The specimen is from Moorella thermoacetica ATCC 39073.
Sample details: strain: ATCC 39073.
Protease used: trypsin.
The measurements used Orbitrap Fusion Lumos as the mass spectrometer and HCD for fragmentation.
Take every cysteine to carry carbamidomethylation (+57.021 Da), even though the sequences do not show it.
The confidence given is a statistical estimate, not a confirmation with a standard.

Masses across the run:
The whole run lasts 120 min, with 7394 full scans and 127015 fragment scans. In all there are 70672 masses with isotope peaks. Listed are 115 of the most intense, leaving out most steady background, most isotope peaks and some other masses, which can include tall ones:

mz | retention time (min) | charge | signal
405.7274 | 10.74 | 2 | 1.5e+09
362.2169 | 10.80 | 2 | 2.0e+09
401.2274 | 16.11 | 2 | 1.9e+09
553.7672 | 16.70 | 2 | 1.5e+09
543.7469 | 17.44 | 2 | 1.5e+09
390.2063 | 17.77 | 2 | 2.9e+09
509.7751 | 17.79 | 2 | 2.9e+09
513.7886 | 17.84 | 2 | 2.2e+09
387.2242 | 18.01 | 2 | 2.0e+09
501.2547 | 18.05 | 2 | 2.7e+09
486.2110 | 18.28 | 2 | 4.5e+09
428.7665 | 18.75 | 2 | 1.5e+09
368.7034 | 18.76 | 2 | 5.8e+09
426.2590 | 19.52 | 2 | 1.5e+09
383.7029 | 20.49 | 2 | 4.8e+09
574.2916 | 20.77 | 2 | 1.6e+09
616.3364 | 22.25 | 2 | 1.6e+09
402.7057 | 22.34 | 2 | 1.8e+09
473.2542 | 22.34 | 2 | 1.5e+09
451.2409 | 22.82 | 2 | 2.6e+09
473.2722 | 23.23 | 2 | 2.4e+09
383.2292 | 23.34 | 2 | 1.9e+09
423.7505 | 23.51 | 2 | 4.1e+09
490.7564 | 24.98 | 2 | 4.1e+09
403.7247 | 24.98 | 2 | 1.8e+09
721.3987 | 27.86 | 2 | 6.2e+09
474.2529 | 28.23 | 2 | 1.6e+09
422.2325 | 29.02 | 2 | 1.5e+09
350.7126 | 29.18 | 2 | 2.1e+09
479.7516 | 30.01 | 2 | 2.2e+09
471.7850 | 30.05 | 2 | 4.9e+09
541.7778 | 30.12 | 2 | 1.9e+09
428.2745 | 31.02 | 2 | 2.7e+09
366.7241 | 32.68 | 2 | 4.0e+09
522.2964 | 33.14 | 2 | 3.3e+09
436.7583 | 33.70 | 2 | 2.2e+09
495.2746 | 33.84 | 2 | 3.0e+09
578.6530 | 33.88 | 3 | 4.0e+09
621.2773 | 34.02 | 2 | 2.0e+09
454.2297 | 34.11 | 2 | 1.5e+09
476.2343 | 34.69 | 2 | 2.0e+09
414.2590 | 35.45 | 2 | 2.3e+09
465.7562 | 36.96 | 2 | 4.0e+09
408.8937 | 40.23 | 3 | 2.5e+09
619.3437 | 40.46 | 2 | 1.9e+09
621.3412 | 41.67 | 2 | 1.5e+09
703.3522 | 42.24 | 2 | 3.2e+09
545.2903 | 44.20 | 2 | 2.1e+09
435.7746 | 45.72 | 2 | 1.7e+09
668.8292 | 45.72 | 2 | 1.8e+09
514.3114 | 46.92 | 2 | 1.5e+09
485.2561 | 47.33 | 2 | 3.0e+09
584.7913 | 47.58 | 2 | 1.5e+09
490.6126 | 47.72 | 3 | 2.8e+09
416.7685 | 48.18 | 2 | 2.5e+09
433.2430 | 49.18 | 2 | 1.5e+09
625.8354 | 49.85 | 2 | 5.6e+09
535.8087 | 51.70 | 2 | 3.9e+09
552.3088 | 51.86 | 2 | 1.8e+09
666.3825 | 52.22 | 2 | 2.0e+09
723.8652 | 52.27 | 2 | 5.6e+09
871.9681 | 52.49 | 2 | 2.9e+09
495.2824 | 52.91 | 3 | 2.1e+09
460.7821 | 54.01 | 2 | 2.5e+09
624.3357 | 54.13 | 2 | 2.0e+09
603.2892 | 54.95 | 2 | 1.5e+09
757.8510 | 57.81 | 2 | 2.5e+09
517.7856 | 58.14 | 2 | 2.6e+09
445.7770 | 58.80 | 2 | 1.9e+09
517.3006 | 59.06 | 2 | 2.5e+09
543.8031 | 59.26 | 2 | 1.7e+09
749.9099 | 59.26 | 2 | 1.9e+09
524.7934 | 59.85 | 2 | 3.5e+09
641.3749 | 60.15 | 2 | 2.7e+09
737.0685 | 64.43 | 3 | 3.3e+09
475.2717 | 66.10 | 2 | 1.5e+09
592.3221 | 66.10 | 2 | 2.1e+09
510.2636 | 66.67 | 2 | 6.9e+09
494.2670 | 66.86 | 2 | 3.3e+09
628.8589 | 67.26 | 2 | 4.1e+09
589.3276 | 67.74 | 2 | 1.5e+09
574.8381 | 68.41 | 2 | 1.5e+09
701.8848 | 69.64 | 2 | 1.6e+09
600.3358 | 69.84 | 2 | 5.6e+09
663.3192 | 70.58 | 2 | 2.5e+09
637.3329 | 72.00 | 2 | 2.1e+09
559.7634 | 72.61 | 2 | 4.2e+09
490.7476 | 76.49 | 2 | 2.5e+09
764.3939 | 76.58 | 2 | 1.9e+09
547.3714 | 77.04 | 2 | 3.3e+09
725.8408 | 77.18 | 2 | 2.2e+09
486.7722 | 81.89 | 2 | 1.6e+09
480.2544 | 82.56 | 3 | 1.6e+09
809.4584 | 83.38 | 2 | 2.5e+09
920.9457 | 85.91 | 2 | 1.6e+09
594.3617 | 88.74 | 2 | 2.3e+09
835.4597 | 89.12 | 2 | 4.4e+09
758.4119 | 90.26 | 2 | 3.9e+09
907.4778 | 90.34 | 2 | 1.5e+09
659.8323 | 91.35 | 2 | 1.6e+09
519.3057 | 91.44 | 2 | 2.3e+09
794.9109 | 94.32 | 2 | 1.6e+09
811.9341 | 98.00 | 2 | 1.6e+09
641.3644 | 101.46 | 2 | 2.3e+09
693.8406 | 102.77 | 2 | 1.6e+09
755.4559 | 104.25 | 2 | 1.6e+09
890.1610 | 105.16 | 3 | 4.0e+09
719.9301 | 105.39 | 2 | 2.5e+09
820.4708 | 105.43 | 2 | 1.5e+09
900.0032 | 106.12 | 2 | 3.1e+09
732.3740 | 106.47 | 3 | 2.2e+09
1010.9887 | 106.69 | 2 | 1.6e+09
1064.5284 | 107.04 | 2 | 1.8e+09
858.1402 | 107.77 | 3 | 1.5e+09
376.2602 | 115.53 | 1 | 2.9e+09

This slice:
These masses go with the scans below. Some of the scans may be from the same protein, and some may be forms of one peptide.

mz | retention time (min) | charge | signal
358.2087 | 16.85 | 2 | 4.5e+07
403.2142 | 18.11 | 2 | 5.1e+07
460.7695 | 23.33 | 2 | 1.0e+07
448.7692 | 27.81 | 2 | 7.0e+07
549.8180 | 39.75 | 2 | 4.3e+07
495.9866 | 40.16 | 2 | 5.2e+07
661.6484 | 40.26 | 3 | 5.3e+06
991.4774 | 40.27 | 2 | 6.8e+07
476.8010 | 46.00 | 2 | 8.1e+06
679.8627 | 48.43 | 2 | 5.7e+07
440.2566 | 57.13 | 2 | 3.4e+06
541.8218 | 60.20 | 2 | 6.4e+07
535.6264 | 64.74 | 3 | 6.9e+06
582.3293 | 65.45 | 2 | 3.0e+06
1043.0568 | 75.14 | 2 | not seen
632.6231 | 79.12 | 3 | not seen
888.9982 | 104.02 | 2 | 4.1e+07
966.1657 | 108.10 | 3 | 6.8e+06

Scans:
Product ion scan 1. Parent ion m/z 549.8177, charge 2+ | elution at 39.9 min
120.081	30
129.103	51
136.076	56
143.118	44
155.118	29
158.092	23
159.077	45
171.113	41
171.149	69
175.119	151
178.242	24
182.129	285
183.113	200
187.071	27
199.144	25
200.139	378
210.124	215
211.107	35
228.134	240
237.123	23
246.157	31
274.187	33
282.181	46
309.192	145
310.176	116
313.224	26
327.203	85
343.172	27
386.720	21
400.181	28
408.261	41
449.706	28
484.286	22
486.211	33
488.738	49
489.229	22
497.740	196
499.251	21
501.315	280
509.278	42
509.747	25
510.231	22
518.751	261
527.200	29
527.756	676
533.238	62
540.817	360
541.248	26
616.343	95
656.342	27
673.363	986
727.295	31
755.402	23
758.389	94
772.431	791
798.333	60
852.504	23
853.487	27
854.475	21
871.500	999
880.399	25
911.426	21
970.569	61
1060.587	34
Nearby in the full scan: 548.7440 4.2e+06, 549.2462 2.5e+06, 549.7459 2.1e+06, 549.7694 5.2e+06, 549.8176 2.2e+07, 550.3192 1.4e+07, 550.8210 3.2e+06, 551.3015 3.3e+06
Call: QVVVGDNLVR
Confidence in the match: very strong
Protein: Putative competence-damage inducible protein (cinA, Q2RKI6)
Explained peaks: 158.092 is y1-NH3 | 171.149 is int VV-CO | 175.119 is y1 | 199.144 is int VV | 200.139 is a2 | 210.124 is b2-H2O | 211.107 is b2-NH3 | 228.134 is b2 | 274.187 is y2 | 309.192 is b3-H2O | 310.176 is b3-NH3 | 327.203 is b3 | 386.720 is y7^2 | 400.181 is int GDNL | 408.261 is b4-H2O | 484.286 is y4-NH3 | 501.315 is y4 | 540.817 is precursor-H2O^2 | 616.343 is y5 | 656.342 is y6-NH3 | 673.363 is y6 | 755.402 is y7-NH3 | 772.431 is y7 | 853.487 is y8-H2O | 854.475 is y8-NH3 | 871.500 is y8 | 970.569 is y9

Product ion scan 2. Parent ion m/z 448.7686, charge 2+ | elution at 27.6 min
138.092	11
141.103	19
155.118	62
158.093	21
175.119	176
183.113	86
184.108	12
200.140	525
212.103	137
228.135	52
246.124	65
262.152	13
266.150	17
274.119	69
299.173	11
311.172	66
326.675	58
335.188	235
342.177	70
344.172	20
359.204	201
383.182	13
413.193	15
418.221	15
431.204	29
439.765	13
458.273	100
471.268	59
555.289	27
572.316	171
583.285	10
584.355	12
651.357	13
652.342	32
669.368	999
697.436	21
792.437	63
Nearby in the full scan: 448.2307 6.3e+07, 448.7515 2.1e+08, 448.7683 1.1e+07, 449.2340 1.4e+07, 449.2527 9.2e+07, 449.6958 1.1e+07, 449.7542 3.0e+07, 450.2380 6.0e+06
Call: QALLPAGAR
Confidence in the match: strong
Protein: Putative competence-damage inducible protein (cinA, Q2RKI6)
Explained peaks: 158.093 is y1-NH3 | 175.119 is y1 | 439.765 is precursor-H2O^2 | 471.268 is y5 | 584.355 is y6 | 697.436 is y7
Probably mixed in: NLPNVPSR/2 at m/z 448.75, with 228.135 is b2 | 262.152 is y2 | 359.204 is y3 | 458.273 is y4 | 572.316 is y5 | 669.368 is y6

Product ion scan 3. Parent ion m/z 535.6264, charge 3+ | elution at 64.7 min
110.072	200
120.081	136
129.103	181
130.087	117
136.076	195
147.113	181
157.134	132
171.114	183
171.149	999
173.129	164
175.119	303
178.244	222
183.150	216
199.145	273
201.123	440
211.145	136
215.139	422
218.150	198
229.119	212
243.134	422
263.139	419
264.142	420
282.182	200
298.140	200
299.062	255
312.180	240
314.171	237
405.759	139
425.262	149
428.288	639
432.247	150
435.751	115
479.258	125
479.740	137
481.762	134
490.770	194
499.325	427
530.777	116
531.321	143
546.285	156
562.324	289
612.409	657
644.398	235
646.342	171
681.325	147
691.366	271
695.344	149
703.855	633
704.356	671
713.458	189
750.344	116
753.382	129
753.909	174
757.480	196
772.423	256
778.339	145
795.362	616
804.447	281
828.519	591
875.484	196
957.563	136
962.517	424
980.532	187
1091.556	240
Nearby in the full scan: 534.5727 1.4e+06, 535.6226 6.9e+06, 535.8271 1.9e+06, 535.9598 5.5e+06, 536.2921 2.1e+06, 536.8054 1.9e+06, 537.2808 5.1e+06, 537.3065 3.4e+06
Call: DLLHSDNPTLAPLAK
Confidence in the match: very strong
Protein: Putative competence-damage inducible protein (cinA, Q2RKI6)
Explained peaks: 110.072 is imm(H) | 129.103 is y1-H2O | 130.087 is y1-NH3 | 147.113 is y1 | 201.123 is a2 | 218.150 is y2 | 229.119 is b2 | 282.182 is int LAP | 405.759 is y8^2 | 428.288 is y4 | 479.258 is b4 | 499.325 is y5 | 612.409 is y6 | 681.325 is b6 | 713.458 is y7 | 778.339 is b7-NH3 | 795.362 is b7

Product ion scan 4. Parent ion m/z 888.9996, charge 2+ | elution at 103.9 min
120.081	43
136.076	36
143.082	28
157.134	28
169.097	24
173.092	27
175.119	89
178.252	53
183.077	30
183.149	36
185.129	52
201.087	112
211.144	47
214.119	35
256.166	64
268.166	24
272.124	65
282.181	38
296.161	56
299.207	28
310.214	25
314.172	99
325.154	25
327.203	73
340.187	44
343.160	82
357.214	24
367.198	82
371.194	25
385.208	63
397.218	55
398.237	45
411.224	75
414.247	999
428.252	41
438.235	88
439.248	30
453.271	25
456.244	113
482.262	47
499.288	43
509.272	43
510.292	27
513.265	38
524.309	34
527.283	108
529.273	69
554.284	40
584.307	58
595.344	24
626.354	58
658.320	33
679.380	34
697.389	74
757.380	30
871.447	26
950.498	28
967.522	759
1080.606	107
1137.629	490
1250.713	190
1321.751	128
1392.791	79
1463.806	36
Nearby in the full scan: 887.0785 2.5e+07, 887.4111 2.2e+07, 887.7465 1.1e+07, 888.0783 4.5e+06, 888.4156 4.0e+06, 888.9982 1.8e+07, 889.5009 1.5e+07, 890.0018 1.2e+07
Call: EALAAALGLPLVEDPAAR
Confidence in the match: very strong
Protein: Putative competence-damage inducible protein (cinA, Q2RKI6)
Explained peaks: 143.082 is int AA | 157.134 is int AL-CO | 169.097 is int PA | 173.092 is a2 | 175.119 is y1 | 183.077 is b2-H2O | 183.149 is int LP-CO | 185.129 is int AL | 201.087 is b2 | 211.144 is int LP | 214.119 is int AAA | 256.166 is int ALA | 268.166 is int GLP | 296.161 is b3-H2O | 310.214 is int PLV | 314.172 is b3 | 327.203 is int ALAA | 357.214 is a4 | 367.198 is b4-H2O | 385.208 is b4 | 397.218 is y4-NH3 | 414.247 is y4 | 428.252 is a5 | 438.235 is b5-H2O | 456.244 is b5 | 499.288 is a6 | 509.272 is b6-H2O | 527.283 is b6 | 529.273 is y5 | 554.284 is int PLVED | 658.320 is y6 | 679.380 is b8-H2O | 697.389 is b8 | 757.380 is y7 | 950.498 is y9-NH3 | 967.522 is y9 | 1080.606 is y10 | 1137.629 is y11 | 1250.713 is y12 | 1321.751 is y13 | 1392.791 is y14

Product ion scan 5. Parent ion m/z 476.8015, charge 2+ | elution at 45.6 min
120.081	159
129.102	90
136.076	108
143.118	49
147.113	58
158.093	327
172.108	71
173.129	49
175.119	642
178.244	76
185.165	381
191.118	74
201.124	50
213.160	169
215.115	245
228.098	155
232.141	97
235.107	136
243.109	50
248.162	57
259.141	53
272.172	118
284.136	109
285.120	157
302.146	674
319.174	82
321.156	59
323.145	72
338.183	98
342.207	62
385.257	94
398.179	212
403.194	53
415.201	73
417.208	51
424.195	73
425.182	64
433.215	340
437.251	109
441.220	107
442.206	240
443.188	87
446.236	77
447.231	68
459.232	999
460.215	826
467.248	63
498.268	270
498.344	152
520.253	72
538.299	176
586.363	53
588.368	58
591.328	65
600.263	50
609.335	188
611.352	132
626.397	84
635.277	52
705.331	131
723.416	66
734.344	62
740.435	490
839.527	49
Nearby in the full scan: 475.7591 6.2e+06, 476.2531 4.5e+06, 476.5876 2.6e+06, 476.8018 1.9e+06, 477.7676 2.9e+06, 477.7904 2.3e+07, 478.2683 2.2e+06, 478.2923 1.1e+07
Call: LVNQLLPR
Confidence in the match: very strong
Protein: Putative competence-damage inducible protein (cinA, Q2RKI6)
Explained peaks: 158.093 is y1-NH3 | 175.119 is y1 | 185.165 is a2 | 213.160 is b2 | 272.172 is y2 | 385.257 is y3 | 437.251 is b4-H2O | 498.344 is y4 | 626.397 is y5 | 723.416 is y6-NH3 | 740.435 is y6

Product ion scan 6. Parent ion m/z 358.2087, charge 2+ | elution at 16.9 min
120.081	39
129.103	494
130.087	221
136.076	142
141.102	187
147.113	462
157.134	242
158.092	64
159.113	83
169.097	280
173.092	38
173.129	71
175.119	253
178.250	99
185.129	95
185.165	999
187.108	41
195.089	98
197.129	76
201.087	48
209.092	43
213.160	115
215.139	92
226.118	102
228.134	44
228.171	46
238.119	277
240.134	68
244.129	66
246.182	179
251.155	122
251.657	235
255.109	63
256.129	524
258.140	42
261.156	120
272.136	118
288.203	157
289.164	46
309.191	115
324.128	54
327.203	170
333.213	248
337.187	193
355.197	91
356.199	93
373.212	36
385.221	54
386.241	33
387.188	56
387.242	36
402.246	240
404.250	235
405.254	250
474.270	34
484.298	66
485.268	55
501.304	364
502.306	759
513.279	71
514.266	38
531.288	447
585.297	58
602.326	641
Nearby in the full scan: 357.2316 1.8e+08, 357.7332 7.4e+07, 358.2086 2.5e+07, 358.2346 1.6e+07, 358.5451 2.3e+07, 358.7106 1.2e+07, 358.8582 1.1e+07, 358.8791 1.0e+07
Call: ALEVGAR
Confidence in the match: very weak
Other possibilities: LAGDLAR (very weak); IAADLGR (very weak)
More than one peptide fits the precursor and some of the fragments.
Explained peaks, assuming the first: 157.134 is a2 | 158.092 is y1-NH3 | 175.119 is y1 | 185.129 is b2 | 385.221 is y4-NH3 | 402.246 is y4 | 513.279 is y5-H2O | 514.266 is y5-NH3 | 531.288 is y5

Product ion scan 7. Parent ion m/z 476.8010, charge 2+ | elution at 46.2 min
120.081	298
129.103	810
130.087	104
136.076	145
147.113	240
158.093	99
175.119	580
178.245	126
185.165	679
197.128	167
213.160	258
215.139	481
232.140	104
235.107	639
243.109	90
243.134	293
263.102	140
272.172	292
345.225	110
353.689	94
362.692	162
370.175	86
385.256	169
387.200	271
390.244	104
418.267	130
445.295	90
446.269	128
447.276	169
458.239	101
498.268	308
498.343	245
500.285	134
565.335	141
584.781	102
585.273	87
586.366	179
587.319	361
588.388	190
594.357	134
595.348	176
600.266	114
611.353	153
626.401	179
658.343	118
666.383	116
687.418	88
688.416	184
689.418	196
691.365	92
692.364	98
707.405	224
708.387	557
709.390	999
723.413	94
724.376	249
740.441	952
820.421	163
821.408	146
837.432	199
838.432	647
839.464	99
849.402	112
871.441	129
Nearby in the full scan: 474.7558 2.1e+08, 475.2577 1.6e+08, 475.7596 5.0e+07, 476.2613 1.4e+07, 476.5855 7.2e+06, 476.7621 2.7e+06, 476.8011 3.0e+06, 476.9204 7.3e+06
The same precursor as scan 5. Shared peaks include that scan's b2, y1, y2, y3, y4, y5 and y6.
Call: LVNQLLPR
Confidence in the match: very strong
Protein: Putative competence-damage inducible protein (cinA, Q2RKI6)
Explained peaks: 158.093 is y1-NH3 | 175.119 is y1 | 185.165 is a2 | 213.160 is b2 | 272.172 is y2 | 385.256 is y3 | 498.343 is y4 | 626.401 is y5 | 723.413 is y6-NH3 | 740.441 is y6

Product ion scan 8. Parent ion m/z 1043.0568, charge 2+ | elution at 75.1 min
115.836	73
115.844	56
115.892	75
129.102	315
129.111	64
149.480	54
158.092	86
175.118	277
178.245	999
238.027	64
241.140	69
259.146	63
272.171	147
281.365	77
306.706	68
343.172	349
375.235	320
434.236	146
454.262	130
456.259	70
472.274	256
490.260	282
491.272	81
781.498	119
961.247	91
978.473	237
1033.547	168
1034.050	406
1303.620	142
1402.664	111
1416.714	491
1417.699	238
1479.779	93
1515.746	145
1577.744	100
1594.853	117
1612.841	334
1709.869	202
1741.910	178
Call: RADLIIVSGGLGPTEDDLSR as its M+1 isotope
Confidence in the match: strong
Protein: Putative competence-damage inducible protein (cinA, Q2RKI6)
Explained peaks: 129.111 is a1 | 158.092 is y1-NH3 | 175.118 is y1 | 343.172 is b3 | 375.235 is y3 | 456.259 is b4 | 490.260 is y4 | 781.498 is b7 | 1033.547 is precursor-H2O^2 | 1034.050 is precursor-NH3^2 | 1303.620 is y13 | 1402.664 is y14 | 1515.746 is y15 | 1594.853 is b16 | 1709.869 is b17 | 1741.910 is y17

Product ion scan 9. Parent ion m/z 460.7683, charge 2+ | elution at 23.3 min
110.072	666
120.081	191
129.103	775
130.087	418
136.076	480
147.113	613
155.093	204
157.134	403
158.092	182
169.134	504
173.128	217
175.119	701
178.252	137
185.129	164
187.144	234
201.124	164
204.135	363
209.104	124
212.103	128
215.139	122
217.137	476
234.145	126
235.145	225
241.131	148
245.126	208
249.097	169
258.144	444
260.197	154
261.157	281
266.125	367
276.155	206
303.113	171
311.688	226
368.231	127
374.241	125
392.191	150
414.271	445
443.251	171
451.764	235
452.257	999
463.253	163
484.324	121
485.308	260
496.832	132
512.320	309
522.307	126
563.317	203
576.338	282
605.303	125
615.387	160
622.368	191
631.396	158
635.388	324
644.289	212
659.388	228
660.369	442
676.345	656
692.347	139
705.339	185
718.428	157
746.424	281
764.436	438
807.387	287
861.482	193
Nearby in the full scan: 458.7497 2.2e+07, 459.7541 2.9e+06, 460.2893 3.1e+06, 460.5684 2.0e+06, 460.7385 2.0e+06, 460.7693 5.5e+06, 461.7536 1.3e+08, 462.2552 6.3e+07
Call: REIIFSR
Confidence in the match: very strong
Protein: Putative competence-damage inducible protein (cinA, Q2RKI6)
Explained peaks: 120.081 is imm(F) | 158.092 is y1-NH3 | 175.119 is y1 | 245.126 is y2-NH3 | 392.191 is y3-NH3 | 451.764 is precursor-H2O^2 | 452.257 is precursor-NH3^2 | 484.324 is a4 | 512.320 is b4 | 522.307 is y4 | 631.396 is a5 | 635.388 is y5 | 659.388 is b5 | 718.428 is a6 | 746.424 is b6 | 764.436 is y6

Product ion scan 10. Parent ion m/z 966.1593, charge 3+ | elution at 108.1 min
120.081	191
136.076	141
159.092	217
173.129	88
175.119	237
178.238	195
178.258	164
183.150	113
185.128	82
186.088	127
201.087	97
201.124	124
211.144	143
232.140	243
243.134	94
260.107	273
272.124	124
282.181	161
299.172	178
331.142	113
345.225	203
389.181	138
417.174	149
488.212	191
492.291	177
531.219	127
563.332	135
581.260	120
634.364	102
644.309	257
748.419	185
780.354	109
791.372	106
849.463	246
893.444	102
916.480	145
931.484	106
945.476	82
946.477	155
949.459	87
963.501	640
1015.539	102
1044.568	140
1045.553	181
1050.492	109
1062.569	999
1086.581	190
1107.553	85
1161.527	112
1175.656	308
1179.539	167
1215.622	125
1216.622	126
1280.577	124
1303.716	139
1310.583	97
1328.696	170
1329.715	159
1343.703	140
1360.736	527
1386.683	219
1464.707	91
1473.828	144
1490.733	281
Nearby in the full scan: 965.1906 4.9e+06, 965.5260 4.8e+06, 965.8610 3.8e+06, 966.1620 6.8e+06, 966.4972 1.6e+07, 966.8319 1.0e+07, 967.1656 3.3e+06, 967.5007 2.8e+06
Call: MQAEAIFTGTEMLLGQIVNTNAAFLGR
Confidence in the match: very strong
Protein: Putative competence-damage inducible protein (cinA, Q2RKI6)
Explained peaks: 120.081 is imm(F) | 175.119 is y1 | 185.128 is int AI | 186.088 is int GQ | 201.087 is int AE | 232.140 is y2 | 260.107 is b2 | 272.124 is int AEA | 299.172 is int LGQ | 331.142 is b3 | 345.225 is y3 | 492.291 is y4 | 531.219 is b5 | 563.332 is y5 | 634.364 is y6 | 644.309 is b6 | 748.419 is y7 | 791.372 is b7 | 849.463 is y8 | 945.476 is y9-H2O | 946.477 is y9-NH3 | 949.459 is b9 | 963.501 is y9 | 1044.568 is y10-H2O | 1045.553 is y10-NH3 | 1050.492 is b10 | 1062.569 is y10 | 1161.527 is b11-H2O | 1175.656 is y11 | 1179.539 is b11 | 1303.716 is y12 | 1310.583 is b12 | 1343.703 is y13-NH3 | 1360.736 is y13 | 1473.828 is y14
Probably mixed in: NESDGVLEAVEEALEIGR/2 at m/z 965.47, with 916.480 is y8 | 1015.539 is y9 | 1086.581 is y10 | 1215.622 is y11

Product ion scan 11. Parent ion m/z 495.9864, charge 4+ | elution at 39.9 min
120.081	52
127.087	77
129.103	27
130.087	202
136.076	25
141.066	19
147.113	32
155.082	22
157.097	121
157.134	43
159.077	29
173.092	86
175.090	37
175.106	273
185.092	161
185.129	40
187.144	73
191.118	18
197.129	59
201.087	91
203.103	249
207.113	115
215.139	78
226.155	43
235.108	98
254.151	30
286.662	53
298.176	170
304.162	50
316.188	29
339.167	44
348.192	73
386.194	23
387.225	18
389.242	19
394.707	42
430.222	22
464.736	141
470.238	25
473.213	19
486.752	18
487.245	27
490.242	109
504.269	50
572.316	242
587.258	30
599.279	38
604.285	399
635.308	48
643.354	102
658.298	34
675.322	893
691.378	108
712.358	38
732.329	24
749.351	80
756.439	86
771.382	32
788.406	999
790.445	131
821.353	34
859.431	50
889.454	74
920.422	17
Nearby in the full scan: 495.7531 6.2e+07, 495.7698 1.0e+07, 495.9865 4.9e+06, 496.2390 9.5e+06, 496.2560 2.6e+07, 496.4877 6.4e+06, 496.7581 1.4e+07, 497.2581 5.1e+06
Call: AMDNPHGTAAGVFLEHEGK
Confidence in the match: strong
Protein: Putative competence-damage inducible protein (cinA, Q2RKI6)
Explained peaks: 120.081 is imm(F) | 129.103 is y1-H2O | 130.087 is y1-NH3 | 147.113 is y1 | 175.090 is a2 | 430.222 is y7^2 | 470.238 is y4 | 599.279 is y5 | 712.358 is y6 | 859.431 is y7
Probably mixed in: TTLANWER/2 at m/z 495.75, with 203.103 is b2 | 304.162 is y2 | 316.188 is b3 | 387.225 is b4 | 490.242 is y3 | 604.285 is y4 | 675.322 is y5 | 788.406 is y6 | 889.454 is y7

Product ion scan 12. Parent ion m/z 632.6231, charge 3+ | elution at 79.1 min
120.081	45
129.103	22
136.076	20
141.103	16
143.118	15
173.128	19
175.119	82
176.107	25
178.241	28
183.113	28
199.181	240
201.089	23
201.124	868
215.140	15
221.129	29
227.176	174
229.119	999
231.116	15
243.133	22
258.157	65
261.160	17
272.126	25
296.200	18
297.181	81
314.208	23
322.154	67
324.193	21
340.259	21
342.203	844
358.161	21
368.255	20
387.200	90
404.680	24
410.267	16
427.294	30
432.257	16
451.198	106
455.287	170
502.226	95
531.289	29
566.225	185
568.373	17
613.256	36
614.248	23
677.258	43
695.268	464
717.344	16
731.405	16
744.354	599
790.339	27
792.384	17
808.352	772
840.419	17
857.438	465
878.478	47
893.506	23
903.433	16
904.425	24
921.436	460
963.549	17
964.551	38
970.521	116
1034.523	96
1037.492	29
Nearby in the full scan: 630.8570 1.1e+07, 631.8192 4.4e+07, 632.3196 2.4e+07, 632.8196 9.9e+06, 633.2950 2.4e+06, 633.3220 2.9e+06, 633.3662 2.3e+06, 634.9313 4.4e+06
Call: no peptide assigned
Some peaks fit a peptide that may have been co-isolated: DLLLLEDEM(ox)R/2 at m/z 631.82, with 175.119 is y1 | 229.119 is b2 | 322.154 is y2 | 342.203 is b3 | 451.198 is y3 | 455.287 is b4 | 566.225 is y4 | 568.373 is b5 | 695.268 is y5 | 808.352 is y6 | 921.436 is y7 | 1034.523 is y8

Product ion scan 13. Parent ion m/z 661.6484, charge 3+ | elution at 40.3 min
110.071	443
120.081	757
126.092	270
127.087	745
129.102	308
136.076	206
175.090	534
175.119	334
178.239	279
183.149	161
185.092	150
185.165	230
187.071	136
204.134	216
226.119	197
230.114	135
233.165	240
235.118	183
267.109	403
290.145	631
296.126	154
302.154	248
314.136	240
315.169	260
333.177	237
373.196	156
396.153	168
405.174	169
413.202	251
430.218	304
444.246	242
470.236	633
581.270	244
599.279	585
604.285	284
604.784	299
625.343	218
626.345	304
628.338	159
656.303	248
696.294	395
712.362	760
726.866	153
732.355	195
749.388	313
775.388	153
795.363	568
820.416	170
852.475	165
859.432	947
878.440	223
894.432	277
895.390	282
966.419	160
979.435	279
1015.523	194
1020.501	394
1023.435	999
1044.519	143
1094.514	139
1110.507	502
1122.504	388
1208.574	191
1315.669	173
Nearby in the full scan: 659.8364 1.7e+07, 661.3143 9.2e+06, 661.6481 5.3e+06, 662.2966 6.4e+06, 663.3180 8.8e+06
Call: AMDNPHGTAAGVFLEHEGK as its M+2 isotope
Confidence in the match: very strong
Protein: Putative competence-damage inducible protein (cinA, Q2RKI6)
Explained peaks: 110.071 is imm(H) | 120.081 is imm(F) | 129.102 is y1-H2O | 175.090 is a2 | 187.071 is int EG | 204.134 is y2 | 230.114 is int GTA | 235.118 is int PH | 267.109 is int EH | 315.169 is y3-H2O | 333.177 is y3 | 396.153 is int EHE | 430.218 is y7^2 | 470.236 is y4 | 581.270 is y5-H2O | 599.279 is y5 | 712.362 is y6 | 726.866 is y14^2 | 775.388 is y15^2 | 859.432 is y7 | 966.419 is b10 | 1015.523 is y9 | 1023.435 is b11 | 1122.504 is b12 | 1315.669 is y13

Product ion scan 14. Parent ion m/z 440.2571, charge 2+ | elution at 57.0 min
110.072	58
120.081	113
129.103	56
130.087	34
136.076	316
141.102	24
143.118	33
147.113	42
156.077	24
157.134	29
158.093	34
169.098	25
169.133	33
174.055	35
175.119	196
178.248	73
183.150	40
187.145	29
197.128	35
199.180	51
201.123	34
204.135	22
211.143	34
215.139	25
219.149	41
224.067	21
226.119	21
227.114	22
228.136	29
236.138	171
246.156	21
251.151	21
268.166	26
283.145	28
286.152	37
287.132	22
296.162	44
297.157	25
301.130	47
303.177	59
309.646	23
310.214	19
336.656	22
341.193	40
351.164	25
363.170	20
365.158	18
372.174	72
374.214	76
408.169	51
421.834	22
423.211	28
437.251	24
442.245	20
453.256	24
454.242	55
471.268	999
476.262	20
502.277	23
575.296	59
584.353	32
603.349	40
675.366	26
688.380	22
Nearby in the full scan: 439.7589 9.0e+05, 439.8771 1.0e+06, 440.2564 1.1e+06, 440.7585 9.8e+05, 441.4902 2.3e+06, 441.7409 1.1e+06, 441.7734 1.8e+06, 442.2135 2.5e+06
Compared with scan 2, the neutral mass is about 17.02 Da lighter. Recurring here: scan 2's y1, y5 and y6.
Call: (pyro)-QALLPAGAR
Confidence in the match: very strong
Protein: Putative competence-damage inducible protein (cinA, Q2RKI6)
Explained peaks: 141.102 is int PA-CO | 158.093 is y1-NH3 | 169.098 is int PA | 175.119 is y1 | 183.150 is int LP-CO | 211.143 is int LP | 226.119 is int PAG | 236.138 is y5^2 | 246.156 is y2 | 268.166 is a3 | 286.152 is y3-NH3 | 296.162 is b3 | 297.157 is int PAGA | 303.177 is y3 | 374.214 is y4 | 454.242 is y5-NH3 | 471.268 is y5 | 584.353 is y6

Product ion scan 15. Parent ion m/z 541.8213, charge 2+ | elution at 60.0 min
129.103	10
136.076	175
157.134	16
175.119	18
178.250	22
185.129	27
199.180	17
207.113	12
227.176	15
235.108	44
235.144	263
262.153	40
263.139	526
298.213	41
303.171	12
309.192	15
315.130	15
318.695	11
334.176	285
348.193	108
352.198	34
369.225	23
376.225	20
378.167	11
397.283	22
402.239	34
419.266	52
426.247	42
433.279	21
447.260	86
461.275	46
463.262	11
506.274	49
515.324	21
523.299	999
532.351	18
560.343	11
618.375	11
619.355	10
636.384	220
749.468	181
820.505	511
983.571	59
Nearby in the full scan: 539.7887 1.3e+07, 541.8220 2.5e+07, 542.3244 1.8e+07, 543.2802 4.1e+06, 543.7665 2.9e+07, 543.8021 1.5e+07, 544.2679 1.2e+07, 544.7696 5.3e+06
Call: VYALLPGPPR
Confidence in the match: very strong
Protein: Putative competence-damage inducible protein (cinA, Q2RKI6)
Explained peaks: 136.076 is imm(Y) | 157.134 is int AL-CO | 175.119 is y1 | 185.129 is int AL | 199.180 is int LL-CO | 207.113 is int YA-CO | 227.176 is int LL | 235.108 is int YA | 235.144 is a2 | 262.153 is y5^2 | 263.139 is b2 | 298.213 is int ALL | 318.695 is y6^2 | 334.176 is b3 | 348.193 is int YAL | 352.198 is y3-NH3 | 369.225 is y3 | 402.239 is y8-NH3^2 | 419.266 is a4 | 426.247 is y4 | 447.260 is b4 | 461.275 is int YALL | 506.274 is y5-NH3 | 523.299 is y5 | 532.351 is a5 | 560.343 is b5 | 619.355 is y6-NH3 | 636.384 is y6 | 749.468 is y7 | 820.505 is y8 | 983.571 is y9

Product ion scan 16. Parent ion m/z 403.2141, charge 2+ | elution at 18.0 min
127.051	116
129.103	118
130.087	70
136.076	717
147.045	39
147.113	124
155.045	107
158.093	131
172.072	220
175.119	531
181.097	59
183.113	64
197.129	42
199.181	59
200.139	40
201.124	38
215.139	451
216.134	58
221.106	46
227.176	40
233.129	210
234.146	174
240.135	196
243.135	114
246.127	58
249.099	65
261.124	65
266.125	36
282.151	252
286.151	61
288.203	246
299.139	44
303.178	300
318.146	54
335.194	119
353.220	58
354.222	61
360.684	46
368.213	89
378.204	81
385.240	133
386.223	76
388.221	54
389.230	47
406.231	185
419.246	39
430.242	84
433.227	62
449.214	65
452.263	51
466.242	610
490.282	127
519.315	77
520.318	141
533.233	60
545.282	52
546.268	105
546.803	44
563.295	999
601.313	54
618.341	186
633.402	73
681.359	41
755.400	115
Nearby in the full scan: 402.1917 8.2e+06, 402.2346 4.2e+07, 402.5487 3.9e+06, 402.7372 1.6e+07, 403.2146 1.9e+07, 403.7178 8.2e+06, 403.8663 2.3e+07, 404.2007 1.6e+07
Call: LEPYGAR
Confidence in the match: strong
Protein: Putative competence-damage inducible protein (cinA, Q2RKI6)
Explained peaks: 136.076 is imm(Y) | 158.093 is y1-NH3 | 175.119 is y1 | 215.139 is a2 | 233.129 is int PY-CO | 243.135 is b2 | 261.124 is int PY | 282.151 is y5^2 | 286.151 is y3-NH3 | 303.178 is y3 | 318.146 is int PYG | 449.214 is y4-NH3 | 466.242 is y4 | 546.268 is y5-NH3 | 563.295 is y5

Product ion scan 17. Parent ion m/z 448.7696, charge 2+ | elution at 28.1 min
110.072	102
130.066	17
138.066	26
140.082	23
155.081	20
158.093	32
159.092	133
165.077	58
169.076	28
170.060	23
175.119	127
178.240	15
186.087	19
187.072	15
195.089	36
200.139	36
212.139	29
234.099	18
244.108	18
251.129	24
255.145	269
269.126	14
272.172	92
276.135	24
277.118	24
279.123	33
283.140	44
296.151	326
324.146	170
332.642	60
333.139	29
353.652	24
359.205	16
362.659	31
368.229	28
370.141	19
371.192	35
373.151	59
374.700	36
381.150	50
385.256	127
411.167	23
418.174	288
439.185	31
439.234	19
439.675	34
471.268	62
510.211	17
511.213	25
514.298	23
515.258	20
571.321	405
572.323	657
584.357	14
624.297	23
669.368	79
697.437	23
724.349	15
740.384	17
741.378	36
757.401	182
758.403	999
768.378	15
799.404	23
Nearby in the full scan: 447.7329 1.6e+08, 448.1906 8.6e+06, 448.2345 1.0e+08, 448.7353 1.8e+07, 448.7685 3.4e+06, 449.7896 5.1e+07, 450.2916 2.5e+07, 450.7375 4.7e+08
Same precursor as scan 2. The peaks in common include that scan's y1, y5, y6 and y7.
Call: QALLPAGAR
Confidence in the match: strong
Protein: Putative competence-damage inducible protein (cinA, Q2RKI6)
Explained peaks: 158.093 is y1-NH3 | 175.119 is y1 | 471.268 is y5 | 584.357 is y6 | 697.437 is y7
Probably mixed in: HWGELPR/2 at m/z 447.73, with 272.172 is y2 | 324.146 is b2 | 385.256 is y3 | 510.211 is b4 | 514.298 is y4 | 571.321 is y5 | 757.401 is y6

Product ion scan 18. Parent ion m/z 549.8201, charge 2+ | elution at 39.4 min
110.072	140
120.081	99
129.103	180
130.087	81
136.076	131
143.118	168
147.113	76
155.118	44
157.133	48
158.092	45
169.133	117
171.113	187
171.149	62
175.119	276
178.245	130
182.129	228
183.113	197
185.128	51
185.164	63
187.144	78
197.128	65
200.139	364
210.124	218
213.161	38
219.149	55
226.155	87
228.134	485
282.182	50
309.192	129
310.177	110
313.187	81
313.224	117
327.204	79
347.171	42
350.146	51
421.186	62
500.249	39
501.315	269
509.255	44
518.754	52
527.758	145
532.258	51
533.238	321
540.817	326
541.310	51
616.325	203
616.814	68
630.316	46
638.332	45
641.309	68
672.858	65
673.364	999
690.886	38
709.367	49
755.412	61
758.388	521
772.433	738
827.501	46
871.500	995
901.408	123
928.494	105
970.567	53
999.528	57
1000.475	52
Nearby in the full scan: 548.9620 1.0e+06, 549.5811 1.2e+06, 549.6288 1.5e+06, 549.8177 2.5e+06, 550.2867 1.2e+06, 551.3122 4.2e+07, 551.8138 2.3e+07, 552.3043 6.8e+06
The same precursor as scan 1 and at about the same time. Recurring here: scan 1's b2, b3, y1, y4, y6, y7, y8 and y9.
Call: QVVVGDNLVR
Confidence in the match: very strong
Protein: Putative competence-damage inducible protein (cinA, Q2RKI6)
Explained peaks: 158.092 is y1-NH3 | 175.119 is y1 | 185.164 is int LV-CO | 200.139 is a2 | 210.124 is b2-H2O | 213.161 is int LV | 228.134 is b2 | 309.192 is b3-H2O | 310.177 is b3-NH3 | 327.204 is b3 | 501.315 is y4 | 540.817 is precursor-H2O^2 | 673.364 is y6 | 755.412 is y7-NH3 | 772.433 is y7 | 871.500 is y8 | 970.567 is y9

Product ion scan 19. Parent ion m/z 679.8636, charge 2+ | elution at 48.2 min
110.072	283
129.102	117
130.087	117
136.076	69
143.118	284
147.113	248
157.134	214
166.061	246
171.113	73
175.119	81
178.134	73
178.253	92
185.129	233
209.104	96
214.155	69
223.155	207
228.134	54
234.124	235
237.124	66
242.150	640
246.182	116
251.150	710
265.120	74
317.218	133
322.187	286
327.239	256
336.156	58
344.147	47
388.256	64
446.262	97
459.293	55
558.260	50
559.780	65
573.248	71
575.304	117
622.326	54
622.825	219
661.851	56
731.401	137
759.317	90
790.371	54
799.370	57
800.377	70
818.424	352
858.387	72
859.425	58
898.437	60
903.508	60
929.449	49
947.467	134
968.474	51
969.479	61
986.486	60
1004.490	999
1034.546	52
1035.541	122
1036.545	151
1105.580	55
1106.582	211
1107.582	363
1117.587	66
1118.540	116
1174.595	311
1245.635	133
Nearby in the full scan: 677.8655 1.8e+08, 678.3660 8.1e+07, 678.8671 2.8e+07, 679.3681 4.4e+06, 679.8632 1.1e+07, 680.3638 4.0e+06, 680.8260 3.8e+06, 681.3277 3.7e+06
Call: IAGIGESGVEEAVK
Confidence in the match: very strong
Protein: Putative competence-damage inducible protein (cinA, Q2RKI6)
Explained peaks: 129.102 is y1-H2O | 130.087 is y1-NH3 | 143.118 is int GI-CO | 147.113 is y1 | 157.134 is a2 | 171.113 is int GI | 185.129 is b2 | 214.155 is a3 | 228.134 is int GIG | 242.150 is b3 | 246.182 is y2 | 317.218 is y3 | 446.262 is y4 | 575.304 is y5 | 818.424 is y8 | 947.467 is y9 | 986.486 is y10-H2O | 1004.490 is y10 | 1174.595 is y12 | 1245.635 is y13

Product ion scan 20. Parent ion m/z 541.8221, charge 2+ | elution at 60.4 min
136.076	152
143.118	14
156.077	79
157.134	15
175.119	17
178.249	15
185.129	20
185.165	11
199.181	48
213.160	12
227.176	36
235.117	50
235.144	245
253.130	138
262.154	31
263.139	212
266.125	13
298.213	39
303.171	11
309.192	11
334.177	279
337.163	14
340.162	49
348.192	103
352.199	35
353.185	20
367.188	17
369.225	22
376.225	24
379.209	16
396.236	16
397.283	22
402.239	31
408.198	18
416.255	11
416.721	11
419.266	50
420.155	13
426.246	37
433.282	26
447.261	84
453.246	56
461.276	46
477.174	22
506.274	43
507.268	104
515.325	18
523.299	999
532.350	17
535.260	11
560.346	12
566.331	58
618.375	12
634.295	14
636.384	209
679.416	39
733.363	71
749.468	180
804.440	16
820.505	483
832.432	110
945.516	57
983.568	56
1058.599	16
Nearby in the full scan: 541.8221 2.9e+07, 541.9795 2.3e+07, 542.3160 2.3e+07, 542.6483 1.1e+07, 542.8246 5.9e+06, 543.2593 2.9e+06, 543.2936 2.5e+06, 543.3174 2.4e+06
The same precursor as scan 15 and at about the same time. The peaks in common include that scan's y3, y4, y5, y5^2, y6, y7, y8 and y9.
Call: VYALLPGPPR
Confidence in the match: very strong
Protein: Putative competence-damage inducible protein (cinA, Q2RKI6)
Explained peaks: 136.076 is imm(Y) | 157.134 is int AL-CO | 175.119 is y1 | 185.129 is int AL | 199.181 is int LL-CO | 227.176 is int LL | 235.144 is a2 | 262.154 is y5^2 | 263.139 is b2 | 298.213 is int ALL | 334.177 is b3 | 348.192 is int YAL | 352.199 is y3-NH3 | 369.225 is y3 | 402.239 is y8-NH3^2 | 419.266 is a4 | 426.246 is y4 | 447.261 is b4 | 461.276 is int YALL | 506.274 is y5-NH3 | 523.299 is y5 | 532.350 is a5 | 560.346 is b5 | 636.384 is y6 | 749.468 is y7 | 820.505 is y8 | 983.568 is y9

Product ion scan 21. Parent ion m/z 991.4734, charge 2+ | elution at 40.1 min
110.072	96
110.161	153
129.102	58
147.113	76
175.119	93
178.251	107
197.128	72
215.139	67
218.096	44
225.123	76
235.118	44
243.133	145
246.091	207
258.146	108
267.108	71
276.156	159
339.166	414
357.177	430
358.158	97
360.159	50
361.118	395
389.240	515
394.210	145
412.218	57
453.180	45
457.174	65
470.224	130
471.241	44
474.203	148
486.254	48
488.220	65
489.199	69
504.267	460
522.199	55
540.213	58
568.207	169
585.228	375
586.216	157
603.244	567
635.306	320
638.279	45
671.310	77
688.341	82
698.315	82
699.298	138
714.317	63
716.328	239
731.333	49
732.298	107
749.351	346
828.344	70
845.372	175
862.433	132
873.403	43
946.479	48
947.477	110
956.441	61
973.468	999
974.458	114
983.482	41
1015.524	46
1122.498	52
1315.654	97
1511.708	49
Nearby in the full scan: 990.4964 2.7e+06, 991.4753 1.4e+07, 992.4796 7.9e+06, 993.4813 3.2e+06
Call: AMDNPHGTAAGVFLEHEGK as its M+1 isotope
Confidence in the match: weak
Protein: Putative competence-damage inducible protein (cinA, Q2RKI6), if the peptide is right
Explained peaks: 110.072 is imm(H) | 129.102 is y1-H2O | 147.113 is y1 | 1015.524 is y9 | 1122.498 is b12 | 1315.654 is y13 | 1511.708 is b15

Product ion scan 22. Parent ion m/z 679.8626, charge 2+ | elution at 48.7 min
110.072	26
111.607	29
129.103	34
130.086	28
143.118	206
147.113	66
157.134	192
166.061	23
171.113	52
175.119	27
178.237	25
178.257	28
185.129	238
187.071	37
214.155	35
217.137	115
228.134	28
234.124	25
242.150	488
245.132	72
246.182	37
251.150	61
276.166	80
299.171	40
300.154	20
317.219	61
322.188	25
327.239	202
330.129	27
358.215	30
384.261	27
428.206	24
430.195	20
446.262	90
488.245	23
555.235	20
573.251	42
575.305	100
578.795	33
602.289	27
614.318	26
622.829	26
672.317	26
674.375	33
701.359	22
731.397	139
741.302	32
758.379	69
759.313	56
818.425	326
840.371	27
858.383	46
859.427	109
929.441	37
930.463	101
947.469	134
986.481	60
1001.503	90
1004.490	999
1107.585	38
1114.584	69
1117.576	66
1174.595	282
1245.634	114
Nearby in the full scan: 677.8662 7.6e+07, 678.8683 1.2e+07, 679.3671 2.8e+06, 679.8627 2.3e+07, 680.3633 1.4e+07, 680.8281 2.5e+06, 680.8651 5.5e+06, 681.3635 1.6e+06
Same precursor as scan 19 and at about the same time. Shared peaks include scan 19's y3, y4, y5, y8, y9, y10, y12 and y13.
Call: IAGIGESGVEEAVK
Confidence in the match: very strong
Protein: Putative competence-damage inducible protein (cinA, Q2RKI6)
Explained peaks: 129.103 is y1-H2O | 130.086 is y1-NH3 | 143.118 is int GI-CO | 147.113 is y1 | 157.134 is a2 | 171.113 is int GI | 185.129 is b2 | 187.071 is int GE | 214.155 is a3 | 228.134 is int GIG | 242.150 is b3 | 246.182 is y2 | 299.171 is int AGIG | 300.154 is int IGE | 317.219 is y3 | 330.129 is int EEA | 446.262 is y4 | 575.305 is y5 | 578.795 is y12-H2O^2 | 614.318 is y13-H2O^2 | 674.375 is y6 | 731.397 is y7 | 818.425 is y8 | 947.469 is y9 | 986.481 is y10-H2O | 1004.490 is y10 | 1117.576 is y11 | 1174.595 is y12 | 1245.634 is y13

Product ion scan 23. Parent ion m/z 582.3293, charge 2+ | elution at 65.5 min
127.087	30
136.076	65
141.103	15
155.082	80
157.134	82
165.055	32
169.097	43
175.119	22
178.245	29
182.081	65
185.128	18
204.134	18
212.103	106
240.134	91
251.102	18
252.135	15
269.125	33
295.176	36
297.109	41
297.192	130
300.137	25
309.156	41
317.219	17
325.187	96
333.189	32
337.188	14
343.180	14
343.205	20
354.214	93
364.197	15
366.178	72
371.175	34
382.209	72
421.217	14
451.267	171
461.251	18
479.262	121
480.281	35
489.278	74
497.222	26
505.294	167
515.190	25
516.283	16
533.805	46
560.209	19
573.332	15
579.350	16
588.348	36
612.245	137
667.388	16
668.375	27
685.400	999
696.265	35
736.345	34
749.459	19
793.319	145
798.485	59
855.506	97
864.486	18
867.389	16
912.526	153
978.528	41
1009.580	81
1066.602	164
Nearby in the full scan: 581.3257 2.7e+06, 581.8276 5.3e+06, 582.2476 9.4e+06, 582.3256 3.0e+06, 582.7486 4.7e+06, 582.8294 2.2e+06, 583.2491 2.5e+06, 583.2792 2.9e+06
Call: AINDGLVYLGK as its M+1 isotope
Confidence in the match: strong
Protein: tRNA uridine 5-carboxymethylaminomethyl modification enzyme MnmG (mnmG, Q2RFI9)
Explained peaks: 136.076 is imm(Y) | 157.134 is a2 | 185.128 is b2 | 204.134 is y2 | 317.219 is y3 | 480.281 is y4 | 579.350 is y5 | 749.459 is y7 | 864.486 is y8 | 978.528 is y9
Probably mixed in: APAMPPGGGMDY/2 at m/z 582.25, with 169.097 is b2 | 182.081 is y1 | 240.134 is b3 | 297.109 is y2 | 371.175 is b4 | 696.265 is y7 | 736.345 is b9 | 793.319 is y8 | 867.389 is b10

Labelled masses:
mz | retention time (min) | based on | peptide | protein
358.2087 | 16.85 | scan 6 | ALEVGAR (only a guess) | -
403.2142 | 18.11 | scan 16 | LEPYGAR | cinA
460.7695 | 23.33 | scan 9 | REIIFSR | cinA
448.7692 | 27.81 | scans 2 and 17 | QALLPAGAR | cinA
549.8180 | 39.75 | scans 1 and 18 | QVVVGDNLVR | cinA
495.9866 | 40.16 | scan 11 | AMDNPHGTAAGVFLEHEGK | cinA
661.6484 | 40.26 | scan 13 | AMDNPHGTAAGVFLEHEGK as its M+2 isotope | cinA
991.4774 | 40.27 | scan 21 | AMDNPHGTAAGVFLEHEGK as its M+1 isotope (only a guess) | cinA, if the peptide is right
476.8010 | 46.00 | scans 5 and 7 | LVNQLLPR | cinA
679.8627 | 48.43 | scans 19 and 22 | IAGIGESGVEEAVK | cinA
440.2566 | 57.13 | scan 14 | (pyro)-QALLPAGAR | cinA
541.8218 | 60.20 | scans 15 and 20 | VYALLPGPPR | cinA
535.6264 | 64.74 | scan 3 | DLLHSDNPTLAPLAK | cinA
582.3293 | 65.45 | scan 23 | AINDGLVYLGK as its M+1 isotope | mnmG
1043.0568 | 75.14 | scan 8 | RADLIIVSGGLGPTEDDLSR as its M+1 isotope | cinA
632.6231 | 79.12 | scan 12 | unassigned | -
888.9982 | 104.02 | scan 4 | EALAAALGLPLVEDPAAR | cinA
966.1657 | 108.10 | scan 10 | MQAEAIFTGTEMLLGQIVNTNAAFLGR | cinA

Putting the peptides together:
- Scans 1, 2, 3, 4, 5, 7, 8, 9, 10, 11, 13, 14, 15, 16, 17, 18, 19, 20 and 22: 12 peptides of Putative competence-damage inducible protein (cinA, Q2RKI6). These scans cover residues 1-27, 39-48, 59-96, 117-154, 160-181 and 185-213 of its 414 residues. Scan 21 may belong here too.